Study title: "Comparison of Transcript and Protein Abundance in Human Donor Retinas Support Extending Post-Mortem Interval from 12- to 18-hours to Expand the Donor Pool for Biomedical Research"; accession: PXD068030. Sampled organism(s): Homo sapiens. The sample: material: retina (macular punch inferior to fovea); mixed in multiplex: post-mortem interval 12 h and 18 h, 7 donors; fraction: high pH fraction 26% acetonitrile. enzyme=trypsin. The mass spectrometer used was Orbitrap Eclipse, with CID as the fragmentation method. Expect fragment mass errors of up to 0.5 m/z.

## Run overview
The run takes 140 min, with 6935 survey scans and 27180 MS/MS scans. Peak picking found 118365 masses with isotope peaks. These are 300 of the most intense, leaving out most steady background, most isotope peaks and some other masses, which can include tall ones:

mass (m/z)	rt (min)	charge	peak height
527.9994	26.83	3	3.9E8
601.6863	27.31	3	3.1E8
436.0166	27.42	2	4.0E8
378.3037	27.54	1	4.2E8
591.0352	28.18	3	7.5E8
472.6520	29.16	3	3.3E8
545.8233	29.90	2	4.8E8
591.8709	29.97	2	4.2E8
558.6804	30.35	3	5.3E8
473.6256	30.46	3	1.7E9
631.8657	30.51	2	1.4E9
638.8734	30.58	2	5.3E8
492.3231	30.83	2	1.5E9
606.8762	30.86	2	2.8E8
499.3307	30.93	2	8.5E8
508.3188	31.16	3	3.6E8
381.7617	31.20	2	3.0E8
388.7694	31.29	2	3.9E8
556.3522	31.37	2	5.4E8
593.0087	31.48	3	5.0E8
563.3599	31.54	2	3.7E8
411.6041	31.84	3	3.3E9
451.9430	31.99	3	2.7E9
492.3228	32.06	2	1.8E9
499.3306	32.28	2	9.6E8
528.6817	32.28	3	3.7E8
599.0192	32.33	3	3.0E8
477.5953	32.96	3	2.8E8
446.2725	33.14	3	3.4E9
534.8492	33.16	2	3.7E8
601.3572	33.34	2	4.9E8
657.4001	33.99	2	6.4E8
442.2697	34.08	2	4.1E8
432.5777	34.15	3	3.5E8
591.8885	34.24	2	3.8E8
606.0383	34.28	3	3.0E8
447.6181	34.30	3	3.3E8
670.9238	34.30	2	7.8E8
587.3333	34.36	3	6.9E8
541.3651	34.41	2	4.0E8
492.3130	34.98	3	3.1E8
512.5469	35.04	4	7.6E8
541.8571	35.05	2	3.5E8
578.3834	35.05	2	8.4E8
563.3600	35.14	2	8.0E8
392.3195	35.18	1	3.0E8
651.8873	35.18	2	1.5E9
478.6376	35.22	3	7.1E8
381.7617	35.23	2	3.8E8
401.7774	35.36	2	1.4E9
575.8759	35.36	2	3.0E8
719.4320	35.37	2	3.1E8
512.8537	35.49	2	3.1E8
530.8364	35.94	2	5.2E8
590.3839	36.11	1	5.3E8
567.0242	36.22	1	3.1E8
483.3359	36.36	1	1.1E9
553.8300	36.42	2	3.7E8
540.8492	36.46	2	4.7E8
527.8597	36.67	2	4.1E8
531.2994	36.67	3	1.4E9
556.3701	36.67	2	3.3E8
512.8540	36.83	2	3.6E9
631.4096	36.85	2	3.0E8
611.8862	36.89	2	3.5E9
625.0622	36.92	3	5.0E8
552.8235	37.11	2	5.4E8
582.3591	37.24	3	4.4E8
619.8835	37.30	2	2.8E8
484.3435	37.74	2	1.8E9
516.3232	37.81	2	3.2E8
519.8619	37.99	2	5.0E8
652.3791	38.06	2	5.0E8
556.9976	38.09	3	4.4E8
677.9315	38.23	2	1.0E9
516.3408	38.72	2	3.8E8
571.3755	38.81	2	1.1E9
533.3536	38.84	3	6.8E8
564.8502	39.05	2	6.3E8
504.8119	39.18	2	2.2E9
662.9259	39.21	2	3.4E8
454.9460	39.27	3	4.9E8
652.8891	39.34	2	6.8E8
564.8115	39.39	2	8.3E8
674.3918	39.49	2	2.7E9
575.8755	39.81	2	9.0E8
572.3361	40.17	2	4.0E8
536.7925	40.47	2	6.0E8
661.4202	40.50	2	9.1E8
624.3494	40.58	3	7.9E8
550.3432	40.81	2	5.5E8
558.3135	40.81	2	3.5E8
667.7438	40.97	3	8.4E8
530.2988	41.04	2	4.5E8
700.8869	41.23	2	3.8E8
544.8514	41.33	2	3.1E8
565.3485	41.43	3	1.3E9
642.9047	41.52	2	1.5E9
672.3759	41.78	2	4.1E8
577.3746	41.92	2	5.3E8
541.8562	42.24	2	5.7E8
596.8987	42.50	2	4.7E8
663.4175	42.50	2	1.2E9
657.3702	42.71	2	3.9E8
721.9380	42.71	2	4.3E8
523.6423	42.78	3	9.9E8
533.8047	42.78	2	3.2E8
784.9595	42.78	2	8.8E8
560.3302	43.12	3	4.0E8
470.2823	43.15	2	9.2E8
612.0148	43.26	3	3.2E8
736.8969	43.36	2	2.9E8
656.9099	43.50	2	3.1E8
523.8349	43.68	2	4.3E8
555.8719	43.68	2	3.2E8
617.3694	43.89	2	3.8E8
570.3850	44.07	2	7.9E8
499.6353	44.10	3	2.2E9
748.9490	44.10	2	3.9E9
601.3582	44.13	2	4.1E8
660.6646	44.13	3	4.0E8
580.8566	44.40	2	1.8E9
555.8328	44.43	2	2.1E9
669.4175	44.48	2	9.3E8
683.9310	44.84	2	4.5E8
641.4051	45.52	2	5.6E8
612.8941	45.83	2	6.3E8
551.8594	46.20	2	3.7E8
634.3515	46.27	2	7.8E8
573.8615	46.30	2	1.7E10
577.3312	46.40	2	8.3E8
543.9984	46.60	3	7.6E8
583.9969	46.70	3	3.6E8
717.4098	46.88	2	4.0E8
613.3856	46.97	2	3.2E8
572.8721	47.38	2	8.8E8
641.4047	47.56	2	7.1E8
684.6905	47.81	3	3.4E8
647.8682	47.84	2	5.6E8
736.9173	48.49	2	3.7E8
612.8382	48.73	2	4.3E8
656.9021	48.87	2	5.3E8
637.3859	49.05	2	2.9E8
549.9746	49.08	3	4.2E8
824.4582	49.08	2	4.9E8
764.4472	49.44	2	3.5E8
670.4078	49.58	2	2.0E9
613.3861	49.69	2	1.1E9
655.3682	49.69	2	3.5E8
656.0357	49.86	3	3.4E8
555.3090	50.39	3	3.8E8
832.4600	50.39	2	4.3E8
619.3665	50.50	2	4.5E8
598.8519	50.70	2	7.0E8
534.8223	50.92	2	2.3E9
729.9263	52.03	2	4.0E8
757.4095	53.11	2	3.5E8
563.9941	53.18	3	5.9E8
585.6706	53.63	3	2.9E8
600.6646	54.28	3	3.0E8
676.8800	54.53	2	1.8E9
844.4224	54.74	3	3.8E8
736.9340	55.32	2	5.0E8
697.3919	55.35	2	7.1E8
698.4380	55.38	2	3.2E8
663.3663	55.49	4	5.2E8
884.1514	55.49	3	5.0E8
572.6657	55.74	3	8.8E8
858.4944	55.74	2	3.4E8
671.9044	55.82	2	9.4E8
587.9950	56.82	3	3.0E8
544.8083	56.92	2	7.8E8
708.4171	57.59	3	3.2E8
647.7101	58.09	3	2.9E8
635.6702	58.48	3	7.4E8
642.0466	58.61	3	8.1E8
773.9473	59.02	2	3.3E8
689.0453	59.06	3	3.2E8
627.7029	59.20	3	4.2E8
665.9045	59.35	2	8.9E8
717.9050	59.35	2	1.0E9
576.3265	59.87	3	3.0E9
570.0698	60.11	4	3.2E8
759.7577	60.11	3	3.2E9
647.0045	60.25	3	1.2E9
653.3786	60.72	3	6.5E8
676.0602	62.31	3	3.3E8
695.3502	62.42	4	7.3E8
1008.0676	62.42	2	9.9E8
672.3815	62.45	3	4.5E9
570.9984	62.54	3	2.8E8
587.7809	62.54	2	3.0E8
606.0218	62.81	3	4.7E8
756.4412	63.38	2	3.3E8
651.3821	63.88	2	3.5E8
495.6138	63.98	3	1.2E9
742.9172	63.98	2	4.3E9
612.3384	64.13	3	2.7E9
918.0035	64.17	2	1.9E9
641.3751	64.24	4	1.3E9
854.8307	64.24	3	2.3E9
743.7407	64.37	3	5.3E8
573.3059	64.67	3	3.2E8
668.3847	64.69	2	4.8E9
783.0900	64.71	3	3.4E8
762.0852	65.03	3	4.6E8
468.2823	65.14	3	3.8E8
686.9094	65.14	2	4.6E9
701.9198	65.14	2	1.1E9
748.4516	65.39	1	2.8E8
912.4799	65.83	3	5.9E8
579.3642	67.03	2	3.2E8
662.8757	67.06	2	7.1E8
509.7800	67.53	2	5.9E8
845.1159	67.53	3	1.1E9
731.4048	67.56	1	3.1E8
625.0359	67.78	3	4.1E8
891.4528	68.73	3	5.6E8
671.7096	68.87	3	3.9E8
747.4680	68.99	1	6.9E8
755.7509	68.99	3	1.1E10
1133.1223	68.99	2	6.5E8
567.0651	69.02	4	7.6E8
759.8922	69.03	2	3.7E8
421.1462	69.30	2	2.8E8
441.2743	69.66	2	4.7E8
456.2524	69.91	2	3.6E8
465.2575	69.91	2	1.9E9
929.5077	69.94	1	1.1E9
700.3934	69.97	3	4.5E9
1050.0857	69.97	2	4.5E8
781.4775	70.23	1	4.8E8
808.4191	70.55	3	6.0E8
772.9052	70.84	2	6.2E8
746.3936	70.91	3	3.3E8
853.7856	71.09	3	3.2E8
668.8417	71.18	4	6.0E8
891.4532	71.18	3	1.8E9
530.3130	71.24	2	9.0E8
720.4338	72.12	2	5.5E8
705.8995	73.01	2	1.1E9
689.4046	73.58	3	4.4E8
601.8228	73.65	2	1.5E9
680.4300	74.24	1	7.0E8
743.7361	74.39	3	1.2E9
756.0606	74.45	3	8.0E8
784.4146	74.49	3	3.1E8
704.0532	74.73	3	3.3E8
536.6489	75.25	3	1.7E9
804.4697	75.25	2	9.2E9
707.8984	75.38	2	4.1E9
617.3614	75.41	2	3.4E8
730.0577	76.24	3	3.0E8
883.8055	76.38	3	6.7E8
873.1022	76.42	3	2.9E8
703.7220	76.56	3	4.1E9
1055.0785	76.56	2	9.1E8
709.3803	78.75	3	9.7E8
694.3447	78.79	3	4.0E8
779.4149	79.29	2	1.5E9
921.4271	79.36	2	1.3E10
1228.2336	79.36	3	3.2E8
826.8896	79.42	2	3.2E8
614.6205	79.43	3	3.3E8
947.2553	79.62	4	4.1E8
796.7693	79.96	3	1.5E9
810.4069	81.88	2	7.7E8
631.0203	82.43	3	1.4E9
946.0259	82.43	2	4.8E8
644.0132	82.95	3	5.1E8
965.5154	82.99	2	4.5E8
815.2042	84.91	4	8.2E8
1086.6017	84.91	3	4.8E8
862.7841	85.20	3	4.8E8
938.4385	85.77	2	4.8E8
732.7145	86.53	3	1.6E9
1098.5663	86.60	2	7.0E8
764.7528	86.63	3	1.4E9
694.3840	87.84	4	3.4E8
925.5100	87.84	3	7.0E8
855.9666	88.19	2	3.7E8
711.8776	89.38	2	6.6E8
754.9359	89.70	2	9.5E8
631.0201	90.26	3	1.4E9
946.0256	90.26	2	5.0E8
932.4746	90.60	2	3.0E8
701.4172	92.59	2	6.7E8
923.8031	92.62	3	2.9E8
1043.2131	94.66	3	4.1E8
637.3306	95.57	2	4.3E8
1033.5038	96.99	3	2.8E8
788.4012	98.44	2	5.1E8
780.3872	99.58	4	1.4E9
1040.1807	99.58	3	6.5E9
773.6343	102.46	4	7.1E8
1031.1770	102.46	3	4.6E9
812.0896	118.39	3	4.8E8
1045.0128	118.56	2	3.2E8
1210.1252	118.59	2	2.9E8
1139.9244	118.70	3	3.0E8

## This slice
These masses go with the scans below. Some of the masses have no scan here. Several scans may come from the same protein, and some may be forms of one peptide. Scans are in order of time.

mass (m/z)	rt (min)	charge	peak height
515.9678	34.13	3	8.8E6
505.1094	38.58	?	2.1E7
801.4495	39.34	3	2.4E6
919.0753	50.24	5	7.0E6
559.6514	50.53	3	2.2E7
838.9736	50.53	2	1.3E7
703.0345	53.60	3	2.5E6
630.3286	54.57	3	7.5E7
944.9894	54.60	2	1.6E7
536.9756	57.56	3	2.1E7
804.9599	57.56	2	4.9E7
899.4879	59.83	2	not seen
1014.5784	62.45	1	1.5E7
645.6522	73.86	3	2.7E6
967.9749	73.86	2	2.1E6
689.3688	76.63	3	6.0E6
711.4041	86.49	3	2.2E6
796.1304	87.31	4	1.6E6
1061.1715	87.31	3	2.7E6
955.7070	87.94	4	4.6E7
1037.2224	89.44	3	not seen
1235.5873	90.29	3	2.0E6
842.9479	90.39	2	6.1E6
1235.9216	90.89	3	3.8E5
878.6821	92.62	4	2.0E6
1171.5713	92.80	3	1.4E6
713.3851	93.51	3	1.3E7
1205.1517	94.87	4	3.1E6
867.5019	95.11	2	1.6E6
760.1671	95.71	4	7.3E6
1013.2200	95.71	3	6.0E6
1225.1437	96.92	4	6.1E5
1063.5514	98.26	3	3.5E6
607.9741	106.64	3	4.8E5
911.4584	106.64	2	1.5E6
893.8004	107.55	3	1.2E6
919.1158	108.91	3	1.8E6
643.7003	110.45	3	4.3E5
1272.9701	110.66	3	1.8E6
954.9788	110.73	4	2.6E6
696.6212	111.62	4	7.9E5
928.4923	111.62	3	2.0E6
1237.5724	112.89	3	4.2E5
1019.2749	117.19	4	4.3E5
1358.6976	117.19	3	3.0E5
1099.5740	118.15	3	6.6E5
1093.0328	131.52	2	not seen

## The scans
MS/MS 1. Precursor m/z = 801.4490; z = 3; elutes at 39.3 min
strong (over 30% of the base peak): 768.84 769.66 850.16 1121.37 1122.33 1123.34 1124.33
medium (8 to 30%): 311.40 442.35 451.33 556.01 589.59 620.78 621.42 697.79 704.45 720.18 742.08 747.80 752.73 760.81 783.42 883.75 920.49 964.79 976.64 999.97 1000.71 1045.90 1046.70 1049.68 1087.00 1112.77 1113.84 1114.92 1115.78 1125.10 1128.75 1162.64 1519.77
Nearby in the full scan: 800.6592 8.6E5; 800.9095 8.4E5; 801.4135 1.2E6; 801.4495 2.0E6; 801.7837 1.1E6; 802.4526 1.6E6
What each peak is: y1 +K[TMTpro] (451.33) | y2 +K[TMTpro] (883.75) | y2++ (442.35) | y7++ (742.08) | y9++ +SE (850.16) | y12++ +GQD (999.97) | b3 +[TMTpro]-VGQ (589.59) | b4 +D (704.45) | b6 +SE (920.49) | b8 +LE (1162.64) | b11 +NQD (1519.77) | b11++ (760.81) | b12++ +K[TMTpro] (976.64)
Candidates, best first: {"[TMTpro]-VGQDSELENQDK[TMTpro]K[TMTpro]": 0.99}
Protein: Cytoplasmic dynein 1 intermediate chain 1 (DYNC1I1, O14576)

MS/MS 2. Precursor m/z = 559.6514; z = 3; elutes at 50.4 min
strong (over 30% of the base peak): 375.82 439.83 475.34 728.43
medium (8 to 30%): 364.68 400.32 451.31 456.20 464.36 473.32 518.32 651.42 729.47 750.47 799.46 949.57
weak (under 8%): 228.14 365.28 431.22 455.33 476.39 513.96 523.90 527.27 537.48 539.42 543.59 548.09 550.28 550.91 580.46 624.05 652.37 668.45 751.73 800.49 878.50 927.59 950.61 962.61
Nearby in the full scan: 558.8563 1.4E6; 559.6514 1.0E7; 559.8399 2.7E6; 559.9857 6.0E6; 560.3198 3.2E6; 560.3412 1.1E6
What each peak is: y3 +QQR (431.22) | y4 +S (518.32) | y6 +PL (728.43) | y6++ (364.68) | y7 +A (799.46) | y7++ (400.32) | y8 +Q (927.59) | y8++ (464.36) | y9++ +V (513.96) | b5 (750.47) | b5++ (375.82) | b6 +Q (878.50) | b6++ (439.83) | b7 +A (949.57) | b7++ (475.34) | b8++ +P (523.90) | b9++ +L (580.46) | b10++ +S (624.05) | y8-H2O++ (455.33) | b4 or y12++ (651.42) | y6 M+1 (729.47) | y7 M+1 (800.49) | b7 M+1 (950.61)
Candidates, best first: {"[TMTpro]-AAGFVQAPLSQQR": 0.99}
Protein: Basigin (BSG, P35613)

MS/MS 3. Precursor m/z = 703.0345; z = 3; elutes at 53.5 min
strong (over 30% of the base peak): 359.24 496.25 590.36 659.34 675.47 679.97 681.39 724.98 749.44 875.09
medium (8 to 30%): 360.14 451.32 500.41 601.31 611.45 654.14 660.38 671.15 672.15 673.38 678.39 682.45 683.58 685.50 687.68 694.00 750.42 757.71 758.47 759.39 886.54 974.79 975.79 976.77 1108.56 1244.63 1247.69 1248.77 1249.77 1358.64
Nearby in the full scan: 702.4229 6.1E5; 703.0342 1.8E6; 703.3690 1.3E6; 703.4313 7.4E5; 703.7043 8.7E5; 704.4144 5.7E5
What each peak is: y3 +PSR (359.24) | y4 +H (496.25) | y5 +Y (659.34) | y6 +V (758.47) | y7 +Q (886.54) | y8++ +L (500.41) | y11 +PFD (1358.64) | y11++ (679.97) | b4 (749.44) | b7 +PFD (1108.56) | b8++ +L (611.45) | b9++ +Q (675.47) | b10++ +V (724.98) | b12++ +YH (875.09) | y10-NH3 (1244.63) | y5 M+1 (660.38) | b4 M+1 (750.42) | y6 M+1 (759.39)
Candidates, best first: {"[TMTpro]-TNTQPFDLQVYHPSR": 0.99}
Protein: Prolow-density lipoprotein receptor-related protein 1 (LRP1, Q07954)

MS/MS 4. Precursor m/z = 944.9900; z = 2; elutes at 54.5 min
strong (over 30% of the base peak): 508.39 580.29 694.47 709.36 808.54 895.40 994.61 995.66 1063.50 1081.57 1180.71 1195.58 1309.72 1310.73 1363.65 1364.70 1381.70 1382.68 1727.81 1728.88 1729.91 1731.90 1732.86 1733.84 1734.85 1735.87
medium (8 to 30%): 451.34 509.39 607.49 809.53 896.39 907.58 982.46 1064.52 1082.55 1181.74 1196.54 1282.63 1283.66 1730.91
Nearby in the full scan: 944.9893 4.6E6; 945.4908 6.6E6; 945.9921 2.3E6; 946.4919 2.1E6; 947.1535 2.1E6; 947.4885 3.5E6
What each peak is: y1 +K[TMTpro] (451.34) | y2 +G (508.39) | y3 +V (607.49) | y4 +S (694.47) | y5 +N (808.54) | y6 +V (907.58) | y7 +S (994.61) | y8 +W (1180.71) | y9 +E (1309.72) | b2 +[TMTpro]-C[Carbamidomethyl]D (580.29) | b3 +E (709.36) | b4 +W (895.40) | b5 +S (982.46) | b6 +V (1081.57) | b7 +N (1195.58) | b8 +S (1282.63) | b9 +V (1381.70) | b6-H2O (1063.50) | b9-H2O (1363.65) | b9-NH3 (1364.70) | y2 M+1 (509.39) | y5 M+1 (809.53) | b4 M+1 (896.39) | y7 M+1 (995.66) | b6-H2O M+1 (1064.52) | b6 M+1 (1082.55) | y8 M+1 (1181.74) | b7 M+1 (1196.54) | b8 M+1 (1283.66) | y9 M+1 (1310.73) | b9 M+1 (1382.68)
Candidates, best first: {"[TMTpro]-C[Carbamidomethyl]DEWSVNSVGK[TMTpro]": 0.99}
Protein: Serotransferrin (TF, P02787)

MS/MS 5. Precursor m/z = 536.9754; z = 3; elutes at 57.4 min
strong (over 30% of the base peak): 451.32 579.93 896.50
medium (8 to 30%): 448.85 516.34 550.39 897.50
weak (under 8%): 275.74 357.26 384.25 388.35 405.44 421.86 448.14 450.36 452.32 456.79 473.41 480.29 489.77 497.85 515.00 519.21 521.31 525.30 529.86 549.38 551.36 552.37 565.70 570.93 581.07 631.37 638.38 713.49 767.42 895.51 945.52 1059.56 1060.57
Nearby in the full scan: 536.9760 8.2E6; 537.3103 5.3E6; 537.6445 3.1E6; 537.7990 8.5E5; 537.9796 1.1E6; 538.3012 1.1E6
What each peak is: y1 +K[TMTpro] (451.32) | y2 +V (550.39) | y2++ (275.74) | y3 +Y (713.49) | y3++ (357.26) | b3 +[TMTpro]-YLG (638.38) | b4 +E (767.42) | b5 +E (896.50) | b5++ (448.85) | b6 +Y (1059.56) | b7++ +V (579.93) | b6-H2O++ (521.31) | y1 M+1 (452.32) | y2 M+1 (551.36) | b5 M+1 (897.50) | b6 M+1 (1060.57)
Candidates, best first: {"[TMTpro]-YLGEEYVK[TMTpro]": 0.99}
Protein: Serotransferrin (TF, P02787)

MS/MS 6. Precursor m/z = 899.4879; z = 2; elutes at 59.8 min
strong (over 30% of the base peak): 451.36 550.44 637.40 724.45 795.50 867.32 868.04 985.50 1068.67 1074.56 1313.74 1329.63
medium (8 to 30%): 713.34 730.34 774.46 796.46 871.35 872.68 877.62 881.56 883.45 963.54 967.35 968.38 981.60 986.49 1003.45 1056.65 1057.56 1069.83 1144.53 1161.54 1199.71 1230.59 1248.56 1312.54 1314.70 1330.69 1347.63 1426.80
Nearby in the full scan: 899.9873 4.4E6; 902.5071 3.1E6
What each peak is: y1 +K[TMTpro] (451.36) | y2 +V (550.44) | y3 +S (637.40) | y4 +S (724.45) | y5 +A (795.50) | y7 +SV (981.60) | y8 +S (1068.67) | y9 +M (1199.71) | y10 +N (1313.74) | y11 +I (1426.80) | b7 (730.34) | b10 +SSV (1003.45) | b11 +A (1074.56) | b12 +S (1161.54) | b13 +S (1248.56) | b14 +V (1347.63) | y6-NH3 (877.62) | y7-H2O (963.54) | b7-NH3 (713.34) | b10-H2O (985.50) | b11-NH3 (1057.56) | b12-NH3 (1144.53) | b13-H2O (1230.59) | b14-H2O (1329.63) | y5 M+1 (796.46) | y8 M+1 (1069.83) | y10 M+1 (1314.70) | b14-H2O M+1 (1330.69)
Candidates, best first: {"SGNIINMSSVASSVK[TMTpro]": 0.99}
Protein: Dehydrogenase/reductase SDR family member 6 (BDH2, Q9BUT1)

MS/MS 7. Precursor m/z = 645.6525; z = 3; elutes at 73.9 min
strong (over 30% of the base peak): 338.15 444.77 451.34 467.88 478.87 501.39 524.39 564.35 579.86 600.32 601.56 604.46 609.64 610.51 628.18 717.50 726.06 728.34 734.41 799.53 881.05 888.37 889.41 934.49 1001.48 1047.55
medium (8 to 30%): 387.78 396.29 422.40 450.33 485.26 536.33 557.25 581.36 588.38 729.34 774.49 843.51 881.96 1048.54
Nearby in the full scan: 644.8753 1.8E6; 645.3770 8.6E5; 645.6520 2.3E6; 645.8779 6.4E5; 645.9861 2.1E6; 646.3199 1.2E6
What each peak is: y2 +YR (338.15) | y3 +F (485.26) | y4 +D (600.32) | y5 +Q (728.34) | y6 +C[Carbamidomethyl] (888.37) | y6++ (444.77) | y7 +L (1001.48) | y7++ (501.39) | y8++ +C[Carbamidomethyl] (581.36) | y9++ +G (609.64) | b3 +[TMTpro]-IGL (588.38) | b4 +E (717.50) | b5 +G (774.49) | b5++ (387.78) | b6 +C[Carbamidomethyl] (934.49) | b6++ (467.88) | b7 +L (1047.55) | b7++ (524.39) | b8++ +C[Carbamidomethyl] (604.46) | b10++ +QD (726.06) | b11++ +F (799.53) | b12++ +Y (881.05) | y5 M+1 (729.34) | y6 M+1 (889.41) | b7 M+1 (1048.54)
Candidates, best first: {"[TMTpro]-IGLEGC[Carbamidomethyl]LC[Carbamidomethyl]QDFYR": 0.99}
Protein: Cleavage and polyadenylation specificity factor subunit 2 (CPSF2, Q9P2I0)

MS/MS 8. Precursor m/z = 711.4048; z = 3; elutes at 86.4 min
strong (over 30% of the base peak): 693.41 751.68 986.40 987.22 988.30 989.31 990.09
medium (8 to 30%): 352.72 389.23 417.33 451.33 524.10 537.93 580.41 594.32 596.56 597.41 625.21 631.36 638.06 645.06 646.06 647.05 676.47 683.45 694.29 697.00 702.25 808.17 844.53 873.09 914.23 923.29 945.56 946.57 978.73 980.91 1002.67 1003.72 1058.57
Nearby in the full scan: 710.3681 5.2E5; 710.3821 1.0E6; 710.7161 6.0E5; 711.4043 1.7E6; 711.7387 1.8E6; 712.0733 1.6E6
What each peak is: y3 +TLR (389.23) | y5 +LE (631.36) | y7 +NV (844.53) | y8 +T (945.56) | y9 +L (1058.57) | b3++ +[TMTpro]-QRD (352.72) | b4++ +E (417.33) | b6++ +QL (537.93) | b7++ +L (594.32) | b8++ +T (645.06) | b9++ +N (702.25) | b10++ +V (751.68) | b11++ +L (808.17) | b13++ +ET (923.29) | b13-H2O++ (914.23) | a3 (676.47) | y8 M+1 (946.57)
Candidates, best first: {"[TMTpro]-QRDEQLLTNVLETLR": 0.99}
Protein: Cleavage and polyadenylation specificity factor subunit 2 (CPSF2, Q9P2I0)

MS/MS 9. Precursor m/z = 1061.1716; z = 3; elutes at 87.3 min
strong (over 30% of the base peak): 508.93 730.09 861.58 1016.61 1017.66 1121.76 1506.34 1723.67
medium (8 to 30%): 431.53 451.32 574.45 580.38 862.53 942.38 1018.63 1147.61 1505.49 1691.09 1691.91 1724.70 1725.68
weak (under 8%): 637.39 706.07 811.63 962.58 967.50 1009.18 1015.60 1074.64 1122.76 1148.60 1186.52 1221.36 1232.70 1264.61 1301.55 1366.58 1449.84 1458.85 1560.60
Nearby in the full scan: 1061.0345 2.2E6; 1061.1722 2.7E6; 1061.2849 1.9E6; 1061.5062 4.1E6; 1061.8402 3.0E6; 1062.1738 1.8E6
What each peak is: y1 +K[TMTpro] (451.32) | y2 +W (637.39) | y6 (1016.61) | y6++ (508.93) | y7 +M (1147.61) | y7++ (574.45) | y10 +PLT (1458.85) | y10++ (730.09) | y11++ +Y (811.63) | b5 (942.38) | b7 +DE (1186.52) | b8 +D (1301.55) | b11 +SGD (1560.60) | b12 +Y (1723.67) | b14++ +PL (967.50) | b21++ (1366.58) | b16-H2O++ (1074.64) | y6 M+1 (1017.66) | y7 M+1 (1148.60) | b12 M+1 (1724.70)
Candidates, best first: {"[TMTpro]-MTEEFDEDSGDYPLTMPGPQWK[TMTpro]": 0.90}
Protein: Cohesin subunit SA-1 (STAG1, Q8WVM7)

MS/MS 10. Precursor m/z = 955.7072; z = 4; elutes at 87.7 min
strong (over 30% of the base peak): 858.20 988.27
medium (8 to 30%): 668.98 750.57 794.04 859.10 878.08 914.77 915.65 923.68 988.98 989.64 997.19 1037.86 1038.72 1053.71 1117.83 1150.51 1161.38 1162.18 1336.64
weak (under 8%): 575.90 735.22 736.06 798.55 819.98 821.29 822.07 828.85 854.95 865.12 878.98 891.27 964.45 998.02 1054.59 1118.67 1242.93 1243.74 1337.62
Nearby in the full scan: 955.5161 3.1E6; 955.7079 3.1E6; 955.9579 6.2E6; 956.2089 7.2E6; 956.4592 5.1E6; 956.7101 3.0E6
What each peak is: y16++ (858.20) | y17++ +L (914.77) | y18++ +F (988.27) | y19++ +V (1037.86) | y20++ +C[Carbamidomethyl] (1117.83) | y21++ +S (1161.38) | y22+++ +Y (828.85) | b6 (964.45) | b7 +W (1150.51) | b9 +GE (1336.64) | b9++ (668.98) | b10++ +Y (750.57) | b11++ +S (794.04) | b13++ +C[Carbamidomethyl]V (923.68) | b14++ +F (997.19) | b15++ +L (1053.71) | b9 M+1 (1337.62)
Candidates, best first: {"[TMTpro]-VDSDDQWGEYSC[Carbamidomethyl]VFLPEPMGTANIQLHGPPR": 0.90}
Protein: Basigin (BSG, P35613)

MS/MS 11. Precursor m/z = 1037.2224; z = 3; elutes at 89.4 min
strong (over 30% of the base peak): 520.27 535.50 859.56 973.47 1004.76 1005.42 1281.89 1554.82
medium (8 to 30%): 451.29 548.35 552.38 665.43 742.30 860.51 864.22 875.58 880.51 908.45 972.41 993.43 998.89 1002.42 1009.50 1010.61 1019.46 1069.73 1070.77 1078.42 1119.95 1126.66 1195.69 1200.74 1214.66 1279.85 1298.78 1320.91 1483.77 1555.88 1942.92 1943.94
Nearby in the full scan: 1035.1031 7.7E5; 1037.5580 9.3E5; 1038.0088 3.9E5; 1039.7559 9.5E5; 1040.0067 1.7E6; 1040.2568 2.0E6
What each peak is: y1 +K[TMTpro] (451.29) | y2 +T (552.38) | y3 +L (665.43) | y5 +PL (875.58) | y7 +PP (1069.73) | y7++ (535.50) | b6 (859.56) | b21++ (1279.85) | b9-H2O (1195.69) | b16-H3PO4 (1942.92) | a3 (548.35) | precursor-H3PO4+++ (1004.76) | b6 M+1 (860.51) | y7 M+1 (1070.77) | b16-H3PO4 M+1 (1943.94)
Candidates, best first: {"[TMTpro]-ASLVALPEQTASEEET[Phospho]PPPLLTK[TMTpro]": 0.40, "[TMTpro]-ASLVALPEQTAS[Phospho]EEETPPPLLTK[TMTpro]": 0.20, "[TMTpro]-ASLVALPEQT[Phospho]ASEEETPPPLLTK[TMTpro]": 0.10}
Protein: Apoptotic chromatin condensation inducer in the nucleus (ACIN1, Q9UKV3), if the peptide is right

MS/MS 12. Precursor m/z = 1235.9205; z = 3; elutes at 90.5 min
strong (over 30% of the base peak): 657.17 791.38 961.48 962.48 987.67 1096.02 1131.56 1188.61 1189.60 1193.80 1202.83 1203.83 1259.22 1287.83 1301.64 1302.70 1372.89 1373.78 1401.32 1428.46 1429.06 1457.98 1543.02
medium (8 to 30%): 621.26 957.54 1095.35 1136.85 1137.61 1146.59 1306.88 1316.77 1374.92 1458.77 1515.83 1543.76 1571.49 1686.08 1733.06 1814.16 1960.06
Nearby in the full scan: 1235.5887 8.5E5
What each peak is: y6 (621.26) | y8 +GL (791.38) | y10 +GL (961.48) | y12 +GL (1131.56) | y13 +G (1188.61) | y14 +L (1301.64) | y16 +TI (1515.83) | b6 (957.54) | b15++ (987.67) | b17++ +SE (1095.35) | b19++ +TI (1202.83) | b20++ +L (1259.22) | b21++ +G (1287.83) | b23++ +GL (1372.89) | b24++ +G (1401.32) | b25++ +L (1457.98) | b27++ +GL (1543.02) | b28++ +G (1571.49) | b31++ +GGD (1686.08) | b19-H2O++ (1193.80) | y10 M+1 (962.48) | y13 M+1 (1189.60) | y14 M+1 (1302.70)
Candidates, best first: {"[TMTpro]-GHTELDTAFM[Oxidation]YSDGQSETILGGLGLGLGGGDC[Carbamidomethyl]R at M+1": 0.85}
Protein: Aflatoxin B1 aldehyde reductase member 2 (AKR7A2, O43488)

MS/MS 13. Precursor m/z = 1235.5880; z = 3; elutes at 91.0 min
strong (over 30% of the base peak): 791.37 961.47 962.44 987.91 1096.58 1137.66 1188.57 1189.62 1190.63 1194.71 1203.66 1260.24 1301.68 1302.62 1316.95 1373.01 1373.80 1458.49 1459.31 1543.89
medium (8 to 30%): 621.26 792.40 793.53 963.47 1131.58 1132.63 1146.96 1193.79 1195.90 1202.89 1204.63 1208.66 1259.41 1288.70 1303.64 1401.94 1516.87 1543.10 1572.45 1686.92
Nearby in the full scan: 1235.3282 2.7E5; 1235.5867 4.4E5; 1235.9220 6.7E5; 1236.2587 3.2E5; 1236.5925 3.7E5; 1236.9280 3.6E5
What each peak is: y6 (621.26) | y8 +GL (791.37) | y10 +GL (961.47) | y12 +GL (1131.58) | y13 +G (1188.57) | y14 +L (1301.68) | y25++ (1288.70) | b15++ (987.91) | b19++ (1202.89) | b20++ +L (1259.41) | b23++ +GGL (1373.01) | b27++ (1543.10) | y23-H2O++ (1132.63) | b19-H2O++ (1193.79) | y8 M+1 (792.40) | y10 M+1 (962.44) | y14 M+1 (1302.62)
Candidates, best first: {"[TMTpro]-GHTELDTAFM[Oxidation]YSDGQSETILGGLGLGLGGGDC[Carbamidomethyl]R": 0.90}
Protein: Aflatoxin B1 aldehyde reductase member 2 (AKR7A2, O43488)

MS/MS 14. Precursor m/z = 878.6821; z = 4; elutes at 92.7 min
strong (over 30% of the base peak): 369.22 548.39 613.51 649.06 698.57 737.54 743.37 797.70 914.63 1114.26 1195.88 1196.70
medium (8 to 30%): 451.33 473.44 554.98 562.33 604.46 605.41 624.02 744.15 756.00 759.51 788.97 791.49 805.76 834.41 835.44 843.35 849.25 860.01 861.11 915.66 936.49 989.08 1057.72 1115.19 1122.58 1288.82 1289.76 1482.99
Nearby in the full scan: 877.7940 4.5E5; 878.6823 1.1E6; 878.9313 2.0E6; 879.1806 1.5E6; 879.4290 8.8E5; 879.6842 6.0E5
What each peak is: y1 +K[TMTpro] (451.33) | y2 +P (548.39) | y3 +G (605.41) | y5 +DD (835.44) | y6 +T (936.49) | y7 +W (1122.58) | b9++ (613.51) | b10++ +A (649.06) | b11++ +V (698.57) | b12++ +D (756.00) | b13++ +W (849.25) | b14++ +M (914.63) | b17++ +GDN (1057.72) | b18++ +L (1114.26) | b19++ +Y (1195.88) | b20++ +W (1288.82) | b24++ (1482.99) | a3 (562.33)
Candidates, best first: {"[TMTpro]-DGIHNVEGVAVDWMGDNLYWTDDGPK[TMTpro]": 0.99}
Protein: Prolow-density lipoprotein receptor-related protein 1 (LRP1, Q07954)

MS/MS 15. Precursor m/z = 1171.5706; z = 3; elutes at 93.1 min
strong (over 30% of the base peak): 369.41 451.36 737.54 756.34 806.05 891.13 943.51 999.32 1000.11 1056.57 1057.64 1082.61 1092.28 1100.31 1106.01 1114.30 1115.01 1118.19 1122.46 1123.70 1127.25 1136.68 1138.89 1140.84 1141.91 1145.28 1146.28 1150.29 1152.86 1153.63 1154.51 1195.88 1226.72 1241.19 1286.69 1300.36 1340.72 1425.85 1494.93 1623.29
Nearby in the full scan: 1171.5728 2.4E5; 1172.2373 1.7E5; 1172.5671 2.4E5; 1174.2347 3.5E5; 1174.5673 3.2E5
Relative to scan 14, the neutral mass is about 0.99 Da heavier. Shared peaks include scan 14's b12++, b19++, y1 and y7.
What each peak is: y1 +K[TMTpro] (451.36) | y7 (1122.46) | y20++ (1286.69) | b9 (1226.72) | b12++ +AVD (756.34) | b15++ +WMG (943.51) | b18++ +DNL (1115.01) | b19++ +Y (1195.88)
Candidates, best first: {"[TMTpro]-DGIHN[Deamidated]VEGVAVDWMGDNLYWTDDGPK[TMTpro]": 0.55}
Protein: Prolow-density lipoprotein receptor-related protein 1 (LRP1, Q07954), if the peptide is right

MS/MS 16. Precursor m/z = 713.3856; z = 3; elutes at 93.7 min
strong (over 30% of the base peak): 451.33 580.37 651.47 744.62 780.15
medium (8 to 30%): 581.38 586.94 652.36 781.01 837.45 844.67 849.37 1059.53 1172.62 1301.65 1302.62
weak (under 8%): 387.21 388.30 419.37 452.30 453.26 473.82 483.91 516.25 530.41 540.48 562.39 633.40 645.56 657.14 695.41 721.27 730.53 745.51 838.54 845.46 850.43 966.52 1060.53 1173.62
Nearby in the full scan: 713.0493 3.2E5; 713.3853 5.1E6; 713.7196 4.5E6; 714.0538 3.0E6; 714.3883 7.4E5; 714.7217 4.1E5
What each peak is: y1 +K[TMTpro] (451.33) | y2 +E (580.37) | y4 +WA (837.45) | y5 +E (966.52) | y5++ (483.91) | y6++ +I (540.48) | y8++ +PI (645.56) | b4 (849.37) | b6 +PI (1059.53) | b7 +I (1172.62) | b7++ (586.94) | b8 +E (1301.65) | b9++ +W (744.62) | b10++ +A (780.15) | b11++ +E (844.67) | y2-H2O (562.39) | y3-H2O (633.40) | y3 or b8++ (651.47) | y1 M+1 (452.30) | y2 M+1 (581.38) | y4 M+1 (838.54) | b4 M+1 (850.43) | b6 M+1 (1060.53) | b7 M+1 (1173.62) | b8 M+1 (1302.62)
Candidates, best first: {"[TMTpro]-NEWDPIIEWAEK[TMTpro]": 0.99}
Protein: ATP synthase mitochondrial F1 complex assembly factor 2 (ATPAF2, Q8N5M1)

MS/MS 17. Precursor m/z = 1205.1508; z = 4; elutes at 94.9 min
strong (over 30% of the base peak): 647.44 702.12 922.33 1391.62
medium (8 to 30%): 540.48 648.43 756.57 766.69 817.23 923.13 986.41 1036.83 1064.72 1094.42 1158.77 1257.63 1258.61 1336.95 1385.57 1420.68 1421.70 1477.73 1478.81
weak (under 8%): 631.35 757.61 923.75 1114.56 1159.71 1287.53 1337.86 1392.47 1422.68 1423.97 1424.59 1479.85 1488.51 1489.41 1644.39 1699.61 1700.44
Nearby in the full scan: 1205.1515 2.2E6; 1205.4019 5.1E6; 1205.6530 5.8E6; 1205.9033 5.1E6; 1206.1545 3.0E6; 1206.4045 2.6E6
What each peak is: y3 +PVK[TMTpro] (647.44) | y4++ +K[TMTpro] (540.48) | y7++ +PII (702.12) | y8++ +E (766.69) | y9++ +T (817.23) | y11++ +PL (922.33) | y12++ +Q (986.41) | y13++ +T (1036.83) | y14++ +D (1094.42) | y15++ +E (1158.77) | y17++ +QE (1287.53) | y18++ +V (1336.95) | b2 +[TMTpro]-YY (631.35) | b8 (1257.63) | b9 +Y (1420.68) | b10 +G (1477.73) | b23++ (1488.51) | y3 M+1 (648.43) | b8 M+1 (1258.61) | b9 M+1 (1421.70) | b10 M+1 (1478.81)
Candidates, best first: {"[TMTpro]-YYPTAEEVYGPEVETIVQEEDTQPLTEPIIK[TMTpro]PVK[TMTpro]": 0.90}
Protein: 116 kDa U5 small nuclear ribonucleoprotein component (EFTUD2, Q15029)

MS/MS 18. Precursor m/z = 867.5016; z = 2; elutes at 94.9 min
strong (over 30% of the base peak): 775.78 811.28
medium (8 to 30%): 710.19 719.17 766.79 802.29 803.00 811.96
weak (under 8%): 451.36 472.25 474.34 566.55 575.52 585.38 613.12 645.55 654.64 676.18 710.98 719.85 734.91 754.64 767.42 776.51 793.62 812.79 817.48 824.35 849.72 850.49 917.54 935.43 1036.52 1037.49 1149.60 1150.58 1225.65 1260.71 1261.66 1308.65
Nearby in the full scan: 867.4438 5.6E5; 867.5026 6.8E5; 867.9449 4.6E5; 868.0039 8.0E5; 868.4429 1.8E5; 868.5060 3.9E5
What each peak is: b5 (802.29)
Candidates, best first: {"[TMTpro]-LSLLADEVDVLSR": 0.90}
Protein: Myotubularin-related protein 10 (MTMR10, Q9NXD2)

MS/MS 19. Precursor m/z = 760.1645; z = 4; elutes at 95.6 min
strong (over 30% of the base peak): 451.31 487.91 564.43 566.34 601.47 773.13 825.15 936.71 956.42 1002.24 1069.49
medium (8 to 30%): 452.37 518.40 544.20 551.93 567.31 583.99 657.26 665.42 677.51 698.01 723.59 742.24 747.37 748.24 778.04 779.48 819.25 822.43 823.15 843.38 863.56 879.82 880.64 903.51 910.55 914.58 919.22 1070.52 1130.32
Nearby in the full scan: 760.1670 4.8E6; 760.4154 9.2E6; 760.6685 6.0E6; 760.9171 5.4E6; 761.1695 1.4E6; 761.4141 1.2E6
What each peak is: y1 +K[TMTpro] (451.31) | y2 +D (566.34) | y3 +V (665.42) | y4 +N (779.48) | y7++ +MR[Deamidated]V (583.99) | y9++ +DI (698.01) | y13++ (919.22) | b5 (903.51) | b6++ +A (487.91) | b8++ +QV (601.47) | b10++ +DE (723.59) | b11++ +V (773.13) | b12++ +V (822.43) | b13++ +D (879.82) | b14++ +I (936.71) | b15++ +M (1002.24) | b17++ +R[Deamidated]V (1130.32) | a2 or y6++ (518.40) | y10++ or a4 (747.37) | y1 M+1 (452.37) | y2 M+1 (567.31)
Candidates, best first: {"[TMTpro]-LQQTQAQVDEVVDIMR[Deamidated]VNVDK[TMTpro]": 0.85}
Protein: Vesicle-associated membrane protein 2 (VAMP2, P63027)

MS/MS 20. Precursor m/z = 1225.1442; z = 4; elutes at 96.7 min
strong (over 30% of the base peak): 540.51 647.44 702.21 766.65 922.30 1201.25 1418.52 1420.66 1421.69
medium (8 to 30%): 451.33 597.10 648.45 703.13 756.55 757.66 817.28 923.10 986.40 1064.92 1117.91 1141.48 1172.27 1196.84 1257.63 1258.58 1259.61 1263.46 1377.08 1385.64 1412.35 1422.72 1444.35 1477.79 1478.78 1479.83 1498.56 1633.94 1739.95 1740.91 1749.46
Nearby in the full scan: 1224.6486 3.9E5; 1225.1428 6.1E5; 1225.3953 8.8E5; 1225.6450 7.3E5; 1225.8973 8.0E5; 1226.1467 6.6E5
What each peak is: y1 +K[TMTpro] (451.33) | y3 +PV (647.44) | y4++ +K[TMTpro] (540.51) | y5++ +I (597.10) | y7++ +PI (702.21) | y8++ +E (766.65) | y9++ +T (817.28) | y11++ +PL (922.30) | y12++ +Q (986.40) | y16++ (1263.46) | y18++ +VQ (1377.08) | b8 (1257.63) | b9 +Y (1420.66) | b10 +G (1477.79) | y3 M+1 (648.45) | b8 M+1 (1258.58) | b9 M+1 (1421.69)
Candidates, best first: {"[TMTpro]-YYPTAEEVYGPEVETIVQEEDT[Phospho]QPLTEPIIK[TMTpro]PVK[TMTpro]": 0.45, "[TMTpro]-YYPTAEEVYGPEVET[Phospho]IVQEEDTQPLTEPIIK[TMTpro]PVK[TMTpro]": 0.35}
Protein: 116 kDa U5 small nuclear ribonucleoprotein component (EFTUD2, Q15029), if the peptide is right

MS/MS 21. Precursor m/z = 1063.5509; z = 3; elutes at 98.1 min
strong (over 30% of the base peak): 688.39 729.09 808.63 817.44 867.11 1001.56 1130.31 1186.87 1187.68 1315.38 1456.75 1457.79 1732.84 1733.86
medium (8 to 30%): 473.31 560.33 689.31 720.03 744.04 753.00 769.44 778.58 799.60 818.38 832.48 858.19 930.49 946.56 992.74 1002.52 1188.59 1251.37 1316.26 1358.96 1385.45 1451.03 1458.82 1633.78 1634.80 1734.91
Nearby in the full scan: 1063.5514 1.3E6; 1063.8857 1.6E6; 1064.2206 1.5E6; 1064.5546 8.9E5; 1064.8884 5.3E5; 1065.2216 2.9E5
What each peak is: y4 (473.31) | y5 +S (560.33) | y7 +GA (688.39) | y8 +E (817.44) | y9 +I (930.49) | y10 +A (1001.56) | y12 +SV (1187.68) | y15 +PTA (1456.75) | y15++ (729.09) | y16++ +V (778.58) | b4 (832.48) | b5 +N (946.56) | b10++ (753.00) | b11 +E (1633.78) | b12 +V (1732.84) | b12++ (867.11) | b18++ (1130.31) | b19++ +I (1186.87) | b20++ +E (1251.37) | b22++ +GA (1315.38) | b23++ +S (1358.96) | b25++ +AL (1451.03) | y15-H2O++ (720.03) | y16-H2O++ (769.44) | b15-H2O++ (992.74) | b24-H2O++ (1385.45) | y7 M+1 (689.31) | y8 M+1 (818.38) | y10 M+1 (1002.52) | y12 M+1 (1188.59) | y15 M+1 (1457.79) | b11 M+1 (1634.80) | b12 M+1 (1733.86)
Candidates, best first: {"[TMTpro]-LDLWNLNN[Deamidated]DTEVPTASVAIEGASALNR": 0.45, "[TMTpro]-LDLWNLN[Deamidated]NDTEVPTASVAIEGASALNR": 0.40}
Protein: Cytoplasmic dynein 1 intermediate chain 1 (DYNC1I1, O14576)

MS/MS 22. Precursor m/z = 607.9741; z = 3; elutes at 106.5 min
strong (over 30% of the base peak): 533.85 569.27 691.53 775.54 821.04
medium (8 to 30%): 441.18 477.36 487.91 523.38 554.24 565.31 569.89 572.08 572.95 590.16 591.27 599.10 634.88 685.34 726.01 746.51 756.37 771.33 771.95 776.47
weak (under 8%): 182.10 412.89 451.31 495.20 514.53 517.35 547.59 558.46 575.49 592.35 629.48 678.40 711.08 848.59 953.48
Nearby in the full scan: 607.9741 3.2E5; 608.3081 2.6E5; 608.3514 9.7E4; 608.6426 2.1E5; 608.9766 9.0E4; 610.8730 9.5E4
What each peak is: y1 +Y (182.10) | y3 +C[Carbamidomethyl]V (441.18) | y4 +L (554.24) | y5 +M (685.34) | y6 +A (756.37) | b2 +[TMTpro]-FA (523.38) | b5++ +TAE (412.89) | b6 +E (953.48) | b6++ (477.36) | b7++ +I (533.85) | b8++ +A (569.27) | b9++ +M (634.88) | b10++ +L (691.53) | b11++ +C[Carbamidomethyl] (771.33) | b12++ +V (821.04) | b4-NH3 (678.40)
Candidates, best first: {"[TMTpro]-FATAEEIAMLC[Carbamidomethyl]VY": 0.90}
Protein: Dehydrogenase/reductase SDR family member 6 (BDH2, Q9BUT1)

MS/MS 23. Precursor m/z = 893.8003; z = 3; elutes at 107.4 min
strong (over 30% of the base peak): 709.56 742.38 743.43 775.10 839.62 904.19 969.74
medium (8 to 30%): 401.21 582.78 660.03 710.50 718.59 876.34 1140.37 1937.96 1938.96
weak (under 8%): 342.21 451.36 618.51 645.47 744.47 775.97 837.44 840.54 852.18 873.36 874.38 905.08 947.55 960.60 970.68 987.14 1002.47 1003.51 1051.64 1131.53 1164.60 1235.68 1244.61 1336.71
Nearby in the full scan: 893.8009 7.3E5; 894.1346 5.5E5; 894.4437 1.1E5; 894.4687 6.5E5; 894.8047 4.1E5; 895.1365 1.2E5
What each peak is: y3 +PER (401.21) | y5 +PF (645.47) | y6 +P (742.38) | y7 +M (873.36) | y8 +E (1002.47) | y9 +E (1131.53) | y10 +L (1244.61) | b6 (837.44) | b9 +DVL (1164.60) | b9++ (582.78) | b10 +A (1235.68) | b10++ (618.51) | b11 +T (1336.71) | b12++ +V (718.59) | b13++ +L (775.10) | b14++ +E (839.62) | b15++ +E (904.19) | b16 +M (1937.96) | b16++ (969.74) | b19++ +PPF (1140.37) | b11-H2O++ (660.03) | b12-H2O++ (709.56) | b16-H2O++ (960.60) | a2 (451.36) | y6 M+1 (743.43) | y7 M+1 (874.38) | b16 M+1 (1938.96)
Candidates, best first: {"[TMTpro]-SSVASTDVLATVLEEMPPFPER": 0.99}
Protein: AP-2 complex subunit alpha-1 (AP2A1, O95782)

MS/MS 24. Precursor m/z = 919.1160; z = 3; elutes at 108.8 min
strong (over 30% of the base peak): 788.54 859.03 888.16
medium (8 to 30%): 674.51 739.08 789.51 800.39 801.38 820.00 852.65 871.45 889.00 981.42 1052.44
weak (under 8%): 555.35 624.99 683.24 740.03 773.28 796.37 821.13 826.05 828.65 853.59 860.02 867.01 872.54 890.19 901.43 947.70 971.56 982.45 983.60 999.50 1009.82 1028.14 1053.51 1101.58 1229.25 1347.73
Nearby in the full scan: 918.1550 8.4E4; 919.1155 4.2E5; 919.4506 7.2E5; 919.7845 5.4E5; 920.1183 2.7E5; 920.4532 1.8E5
What each peak is: y9 (981.42) | y10 +A (1052.44) | b6 (1101.58) | b8 +FV (1347.73) | b8++ (674.51) | b9++ +E (739.08) | b10++ +V (788.54) | b11++ +Q (852.65) | b12++ +A (888.16) | b19-H2O++ (1229.25) | y9 M+1 (982.45) | y10 M+1 (1053.51)
Candidates, best first: {"[TMTpro]-LMEPYYFVEVQAPADC[Carbamidomethyl]VSAVY": 0.60}
Protein: 116 kDa U5 small nuclear ribonucleoprotein component (EFTUD2, Q15029), if the peptide is right

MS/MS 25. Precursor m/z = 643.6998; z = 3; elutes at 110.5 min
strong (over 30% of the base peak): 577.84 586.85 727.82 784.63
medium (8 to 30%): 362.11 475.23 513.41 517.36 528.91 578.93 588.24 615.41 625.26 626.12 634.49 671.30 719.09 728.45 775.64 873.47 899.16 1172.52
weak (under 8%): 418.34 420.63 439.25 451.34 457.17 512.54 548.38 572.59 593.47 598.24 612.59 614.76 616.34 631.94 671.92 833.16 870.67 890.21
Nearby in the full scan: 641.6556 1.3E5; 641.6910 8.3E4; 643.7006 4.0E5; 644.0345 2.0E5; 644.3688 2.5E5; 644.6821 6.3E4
What each peak is: y4 (362.11) | y5 +I (475.23) | y6 +I (588.24) | y9 +GDI (873.47) | b1 +[TMTpro]-L (418.34) | b2 +V (517.36) | b7++ (528.91) | b10++ +GDI (671.30) | b11++ +I (727.82) | b12++ +I (784.63) | b14++ +DG (870.67) | b15++ +G (899.16) | y5-H2O (457.17) | b8-H2O++ (548.38) | b11-H2O++ (719.09) | b12-H2O++ (775.64) | b13-H2O++ (833.16) | b15-H2O++ (890.21)
Candidates, best first: {"[TMTpro]-LVPLLDTGDIIIDGGN": 0.99}
Protein: 6-phosphogluconate dehydrogenase, decarboxylating (PGD, P52209)

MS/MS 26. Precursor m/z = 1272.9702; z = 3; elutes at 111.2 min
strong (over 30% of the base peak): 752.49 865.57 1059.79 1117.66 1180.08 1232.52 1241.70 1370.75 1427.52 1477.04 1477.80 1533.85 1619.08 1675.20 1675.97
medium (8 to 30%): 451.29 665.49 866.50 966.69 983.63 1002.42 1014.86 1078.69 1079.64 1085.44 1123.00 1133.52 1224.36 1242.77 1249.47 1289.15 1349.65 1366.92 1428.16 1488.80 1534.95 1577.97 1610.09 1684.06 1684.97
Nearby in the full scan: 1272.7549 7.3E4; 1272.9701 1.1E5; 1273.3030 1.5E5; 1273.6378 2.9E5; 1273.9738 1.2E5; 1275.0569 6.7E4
What each peak is: y1 +K[TMTpro] (451.29) | y3 +TL (665.49) | y4 +S (752.49) | y5 +L (865.57) | y7 +NV (1078.69) | y8 +Y (1241.70) | b7 (1133.52) | b14++ (966.69) | b15++ +A (1002.42) | b16++ +D (1059.79) | b19++ +DDD (1232.52) | b22++ +IYN (1427.52) | b23++ +V (1477.04) | b27++ (1684.06) | y5 M+1 (866.50) | y7 M+1 (1079.64) | y8 M+1 (1242.77)
Candidates, best first: {"[TMTpro]-FNHSVEDLLQEGEEADDDDIYNVLSTLK[TMTpro]": 0.90}
Protein: Cohesin subunit SA-1 (STAG1, Q8WVM7)

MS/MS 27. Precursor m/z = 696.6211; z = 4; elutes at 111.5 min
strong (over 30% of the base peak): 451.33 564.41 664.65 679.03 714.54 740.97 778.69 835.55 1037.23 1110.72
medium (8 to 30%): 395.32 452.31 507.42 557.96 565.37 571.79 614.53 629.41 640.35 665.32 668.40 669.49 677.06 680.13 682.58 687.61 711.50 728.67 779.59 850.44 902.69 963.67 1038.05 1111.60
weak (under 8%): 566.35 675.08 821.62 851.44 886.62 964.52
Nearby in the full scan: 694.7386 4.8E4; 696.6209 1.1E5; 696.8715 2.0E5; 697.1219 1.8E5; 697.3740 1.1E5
What each peak is: y1 +K[TMTpro] (451.33) | y2 +I (564.41) | y3 +F (711.50) | y6++ +QQF (557.96) | y7++ +L (614.53) | y8++ +E (679.03) | y9++ +V (728.67) | y11++ +DA (821.62) | b5 (850.44) | b6++ +Y (507.42) | b8++ +ED (629.41) | b9++ +A (664.65) | b10++ +V (714.54) | b11++ +E (778.69) | b12++ +L (835.55) | b14++ +QQ (963.67) | b15++ +F (1037.23) | b16++ +F (1110.72) | y1 M+1 (452.31) | y2 M+1 (565.37) | b5 M+1 (851.44)
Candidates, best first: {"[TMTpro]-TDSEIYEDAVELQQFFIK[TMTpro]": 0.99}
Protein: Protein polybromo-1 (PBRM1, Q86U86)

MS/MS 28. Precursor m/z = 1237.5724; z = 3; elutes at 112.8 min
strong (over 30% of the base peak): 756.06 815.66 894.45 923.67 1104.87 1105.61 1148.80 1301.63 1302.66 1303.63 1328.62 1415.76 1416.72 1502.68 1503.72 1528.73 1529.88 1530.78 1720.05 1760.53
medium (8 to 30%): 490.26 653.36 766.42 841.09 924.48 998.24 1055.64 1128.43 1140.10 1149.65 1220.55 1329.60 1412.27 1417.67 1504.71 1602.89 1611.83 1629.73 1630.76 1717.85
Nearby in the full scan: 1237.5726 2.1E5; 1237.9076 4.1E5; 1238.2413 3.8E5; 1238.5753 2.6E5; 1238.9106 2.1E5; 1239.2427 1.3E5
What each peak is: y4 (490.26) | y5 +Y (653.36) | y6 +L (766.42) | y7 +Q (894.45) | y10 +PFY (1301.63) | y11 +N (1415.76) | y12 +S (1502.68) | b7 (1128.43) | b9 +AE (1328.62) | b11 +SI (1528.73) | b12 +T (1629.73) | b16++ (1055.64) | b17++ +V (1104.87) | b24++ (1529.88) | b14-H2O++ (923.67) | y16++ or b15++ (998.24) | y19++ or b18++ (1148.80) | y10 M+1 (1302.66) | b9 M+1 (1329.60) | y11 M+1 (1416.72) | b12 M+1 (1630.76)
Candidates, best first: {"[TMTpro]-YEEGESEAESITSFMDVSNPFYQLYDTVR": 0.90}
Protein: Protein polybromo-1 (PBRM1, Q86U86)

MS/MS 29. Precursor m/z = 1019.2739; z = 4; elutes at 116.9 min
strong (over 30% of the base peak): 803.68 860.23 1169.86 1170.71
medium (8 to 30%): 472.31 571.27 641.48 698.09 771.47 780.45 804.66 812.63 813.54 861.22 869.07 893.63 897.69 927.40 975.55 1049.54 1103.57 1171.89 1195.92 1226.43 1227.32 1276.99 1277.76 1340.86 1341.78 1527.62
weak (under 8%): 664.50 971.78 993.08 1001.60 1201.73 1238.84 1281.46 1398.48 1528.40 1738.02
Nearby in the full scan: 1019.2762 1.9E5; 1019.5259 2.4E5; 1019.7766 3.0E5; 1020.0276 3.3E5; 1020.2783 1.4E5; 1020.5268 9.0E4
What each peak is: y4 (472.31) | y5 +V (571.27) | y7 +SL (771.47) | y9 +DY (1049.54) | y21++ (1169.86) | y22++ +L (1226.43) | y23++ +T (1276.99) | y24++ +Q (1340.86) | y27++ +PYL (1527.62) | b5 (780.45) | b6 +L (893.63) | b9++ +QPY (641.48) | b10++ +L (698.09) | b12++ +QT (812.63) | b13++ +L (869.07) | b21-H2O++ (1281.46)
Candidates, best first: {"[TMTpro]-SVSSDLQPYLQTLPVTTEIDSFADIDYSLVEAPR": 0.90}
Protein: Lipopolysaccharide-binding protein (LBP, P18428)

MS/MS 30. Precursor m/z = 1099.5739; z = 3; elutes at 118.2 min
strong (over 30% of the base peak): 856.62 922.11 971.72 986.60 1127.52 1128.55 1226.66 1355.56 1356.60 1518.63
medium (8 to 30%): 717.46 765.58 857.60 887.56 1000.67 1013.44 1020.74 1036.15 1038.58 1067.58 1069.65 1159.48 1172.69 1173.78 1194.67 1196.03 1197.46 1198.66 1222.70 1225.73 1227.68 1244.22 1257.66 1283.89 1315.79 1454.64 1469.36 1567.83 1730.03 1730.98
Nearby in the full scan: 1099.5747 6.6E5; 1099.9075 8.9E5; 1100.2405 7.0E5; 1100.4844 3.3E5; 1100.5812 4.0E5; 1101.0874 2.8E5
What each peak is: y8 (1013.44) | y9 +N (1127.52) | y10 +V (1226.66) | y11 +E (1355.56) | y12 +V (1454.64) | y13 +L (1567.83) | y18++ (1020.74) | b4 (717.46) | b6 +GL (887.56) | b7 +L (1000.67) | b9 +QE (1257.66) | b12++ +GNT (765.58) | b14 +TV (1730.03) | b15++ +L (922.11) | b16++ +V (971.72) | b17++ +E (1036.15) | b20++ +VNC[Carbamidomethyl] (1222.70) | b25++ (1518.63) | b14-H2O++ (856.62) | y9 M+1 (1128.55) | y10 M+1 (1227.68) | y11 M+1 (1356.60) | b14 M+1 (1730.98)
Candidates, best first: {"[TMTpro]-EGLIGLLQEGNTTVLVEVNC[Carbamidomethyl]ETDFVSR": 0.90}
Protein: Elongation factor Ts, mitochondrial (TSFM, P43897)

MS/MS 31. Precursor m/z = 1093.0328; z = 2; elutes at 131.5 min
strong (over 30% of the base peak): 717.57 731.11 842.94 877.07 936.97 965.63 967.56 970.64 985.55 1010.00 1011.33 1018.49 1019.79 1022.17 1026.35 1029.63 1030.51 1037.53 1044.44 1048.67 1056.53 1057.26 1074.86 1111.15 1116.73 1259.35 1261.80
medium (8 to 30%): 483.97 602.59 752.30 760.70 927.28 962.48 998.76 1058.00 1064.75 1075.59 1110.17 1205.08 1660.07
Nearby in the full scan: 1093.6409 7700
What each peak is: -
Candidates, best first: no peptide assigned

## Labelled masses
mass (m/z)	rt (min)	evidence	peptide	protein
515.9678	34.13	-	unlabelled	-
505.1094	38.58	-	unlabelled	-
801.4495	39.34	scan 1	[TMTpro]-VGQDSELENQDK[TMTpro]K[TMTpro]	DYNC1I1
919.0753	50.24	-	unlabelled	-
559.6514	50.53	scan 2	[TMTpro]-AAGFVQAPLSQQR	BSG
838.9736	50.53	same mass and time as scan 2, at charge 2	[TMTpro]-AAGFVQAPLSQQR	BSG
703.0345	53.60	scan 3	[TMTpro]-TNTQPFDLQVYHPSR	LRP1
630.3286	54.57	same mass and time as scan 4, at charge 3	[TMTpro]-C[Carbamidomethyl]DEWSVNSVGK[TMTpro]	TF
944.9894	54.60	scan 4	[TMTpro]-C[Carbamidomethyl]DEWSVNSVGK[TMTpro]	TF
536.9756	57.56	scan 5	[TMTpro]-YLGEEYVK[TMTpro]	TF
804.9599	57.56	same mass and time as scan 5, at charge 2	[TMTpro]-YLGEEYVK[TMTpro]	TF
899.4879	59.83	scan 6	SGNIINMSSVASSVK[TMTpro]	BDH2
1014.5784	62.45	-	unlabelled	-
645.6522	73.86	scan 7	[TMTpro]-IGLEGC[Carbamidomethyl]LC[Carbamidomethyl]QDFYR	CPSF2
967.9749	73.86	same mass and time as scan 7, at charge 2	[TMTpro]-IGLEGC[Carbamidomethyl]LC[Carbamidomethyl]QDFYR	CPSF2
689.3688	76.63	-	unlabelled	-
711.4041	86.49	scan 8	[TMTpro]-QRDEQLLTNVLETLR	CPSF2
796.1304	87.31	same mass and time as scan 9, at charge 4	[TMTpro]-MTEEFDEDSGDYPLTMPGPQWK[TMTpro]	STAG1
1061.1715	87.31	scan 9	[TMTpro]-MTEEFDEDSGDYPLTMPGPQWK[TMTpro]	STAG1
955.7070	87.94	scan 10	[TMTpro]-VDSDDQWGEYSC[Carbamidomethyl]VFLPEPMGTANIQLHGPPR	BSG
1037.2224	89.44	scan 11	[TMTpro]-ASLVALPEQTASEEET[Phospho]PPPLLTK[TMTpro] (only a guess)	ACIN1, if the peptide is right
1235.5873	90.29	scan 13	[TMTpro]-GHTELDTAFM[Oxidation]YSDGQSETILGGLGLGLGGGDC[Carbamidomethyl]R	AKR7A2
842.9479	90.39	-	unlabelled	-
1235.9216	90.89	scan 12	[TMTpro]-GHTELDTAFM[Oxidation]YSDGQSETILGGLGLGLGGGDC[Carbamidomethyl]R at M+1	AKR7A2
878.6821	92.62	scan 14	[TMTpro]-DGIHNVEGVAVDWMGDNLYWTDDGPK[TMTpro]	LRP1
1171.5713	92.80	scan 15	[TMTpro]-DGIHN[Deamidated]VEGVAVDWMGDNLYWTDDGPK[TMTpro] (uncertain)	LRP1, if the peptide is right
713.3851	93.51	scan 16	[TMTpro]-NEWDPIIEWAEK[TMTpro]	ATPAF2
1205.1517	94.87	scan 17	[TMTpro]-YYPTAEEVYGPEVETIVQEEDTQPLTEPIIK[TMTpro]PVK[TMTpro]	EFTUD2
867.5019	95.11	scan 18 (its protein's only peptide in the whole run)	[TMTpro]-LSLLADEVDVLSR	MTMR10 (rests on one peptide)
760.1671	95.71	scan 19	[TMTpro]-LQQTQAQVDEVVDIMR[Deamidated]VNVDK[TMTpro]	VAMP2
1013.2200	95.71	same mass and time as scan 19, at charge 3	[TMTpro]-LQQTQAQVDEVVDIMR[Deamidated]VNVDK[TMTpro]	VAMP2
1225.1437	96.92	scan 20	[TMTpro]-YYPTAEEVYGPEVETIVQEEDT[Phospho]QPLTEPIIK[TMTpro]PVK[TMTpro] (only a guess)	EFTUD2, if the peptide is right
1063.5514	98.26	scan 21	[TMTpro]-LDLWNLNN[Deamidated]DTEVPTASVAIEGASALNR (site uncertain)	DYNC1I1
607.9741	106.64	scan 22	[TMTpro]-FATAEEIAMLC[Carbamidomethyl]VY	BDH2
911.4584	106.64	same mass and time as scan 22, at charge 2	[TMTpro]-FATAEEIAMLC[Carbamidomethyl]VY	BDH2
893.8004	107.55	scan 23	[TMTpro]-SSVASTDVLATVLEEMPPFPER	AP2A1
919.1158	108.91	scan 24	[TMTpro]-LMEPYYFVEVQAPADC[Carbamidomethyl]VSAVY (uncertain)	EFTUD2, if the peptide is right
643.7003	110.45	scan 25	[TMTpro]-LVPLLDTGDIIIDGGN	PGD
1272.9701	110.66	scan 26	[TMTpro]-FNHSVEDLLQEGEEADDDDIYNVLSTLK[TMTpro]	STAG1
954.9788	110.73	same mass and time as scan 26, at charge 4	[TMTpro]-FNHSVEDLLQEGEEADDDDIYNVLSTLK[TMTpro]	STAG1
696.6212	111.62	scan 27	[TMTpro]-TDSEIYEDAVELQQFFIK[TMTpro]	PBRM1
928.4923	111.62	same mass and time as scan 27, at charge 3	[TMTpro]-TDSEIYEDAVELQQFFIK[TMTpro]	PBRM1
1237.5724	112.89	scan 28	[TMTpro]-YEEGESEAESITSFMDVSNPFYQLYDTVR	PBRM1
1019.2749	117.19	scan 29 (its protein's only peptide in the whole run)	[TMTpro]-SVSSDLQPYLQTLPVTTEIDSFADIDYSLVEAPR	LBP (rests on one peptide)
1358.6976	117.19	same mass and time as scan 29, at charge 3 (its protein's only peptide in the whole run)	[TMTpro]-SVSSDLQPYLQTLPVTTEIDSFADIDYSLVEAPR	LBP (rests on one peptide)
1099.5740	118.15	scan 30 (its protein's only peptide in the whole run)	[TMTpro]-EGLIGLLQEGNTTVLVEVNC[Carbamidomethyl]ETDFVSR	TSFM (rests on one peptide)
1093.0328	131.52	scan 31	unlabelled	-

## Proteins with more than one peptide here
- Scans 1 and 21: 2 peptides of Cytoplasmic dynein 1 intermediate chain 1 (DYNC1I1, O14576). These scans cover residues 193-205 and 557-583 of its 645 residues.
- Scans 2 and 10: 2 peptides of Basigin (BSG, P35613). These scans cover residues 22-34 and 192-222 of its 385 residues.
- Scans 3 and 14: 2 peptides of Prolow-density lipoprotein receptor-related protein 1 (LRP1, Q07954). These scans cover residues 599-624 and 1518-1532 of its 4544 residues. Scan 15 may belong here too.
- Scans 4 and 5: 2 peptides of Serotransferrin (TF, P02787). These scans cover residues 374-384 and 669-676 of its 698 residues.
- Scans 6 and 22: 2 peptides of Dehydrogenase/reductase SDR family member 6 (BDH2, Q9BUT1). These scans cover residues 125-139 and 211-223 of its 245 residues.
- Scans 7 and 8: 2 peptides of Cleavage and polyadenylation specificity factor subunit 2 (CPSF2, Q9P2I0). These scans cover residues 214-228 and 758-770 of its 782 residues.
- Scans 9 and 26: 2 peptides of Cohesin subunit SA-1 (STAG1, Q8WVM7). These scans cover residues 151-172 and 669-696 of its 1258 residues.
- Scans 27 and 28: 2 peptides of Protein polybromo-1 (PBRM1, Q86U86). These scans cover residues 366-394 and 857-874 of its 1689 residues.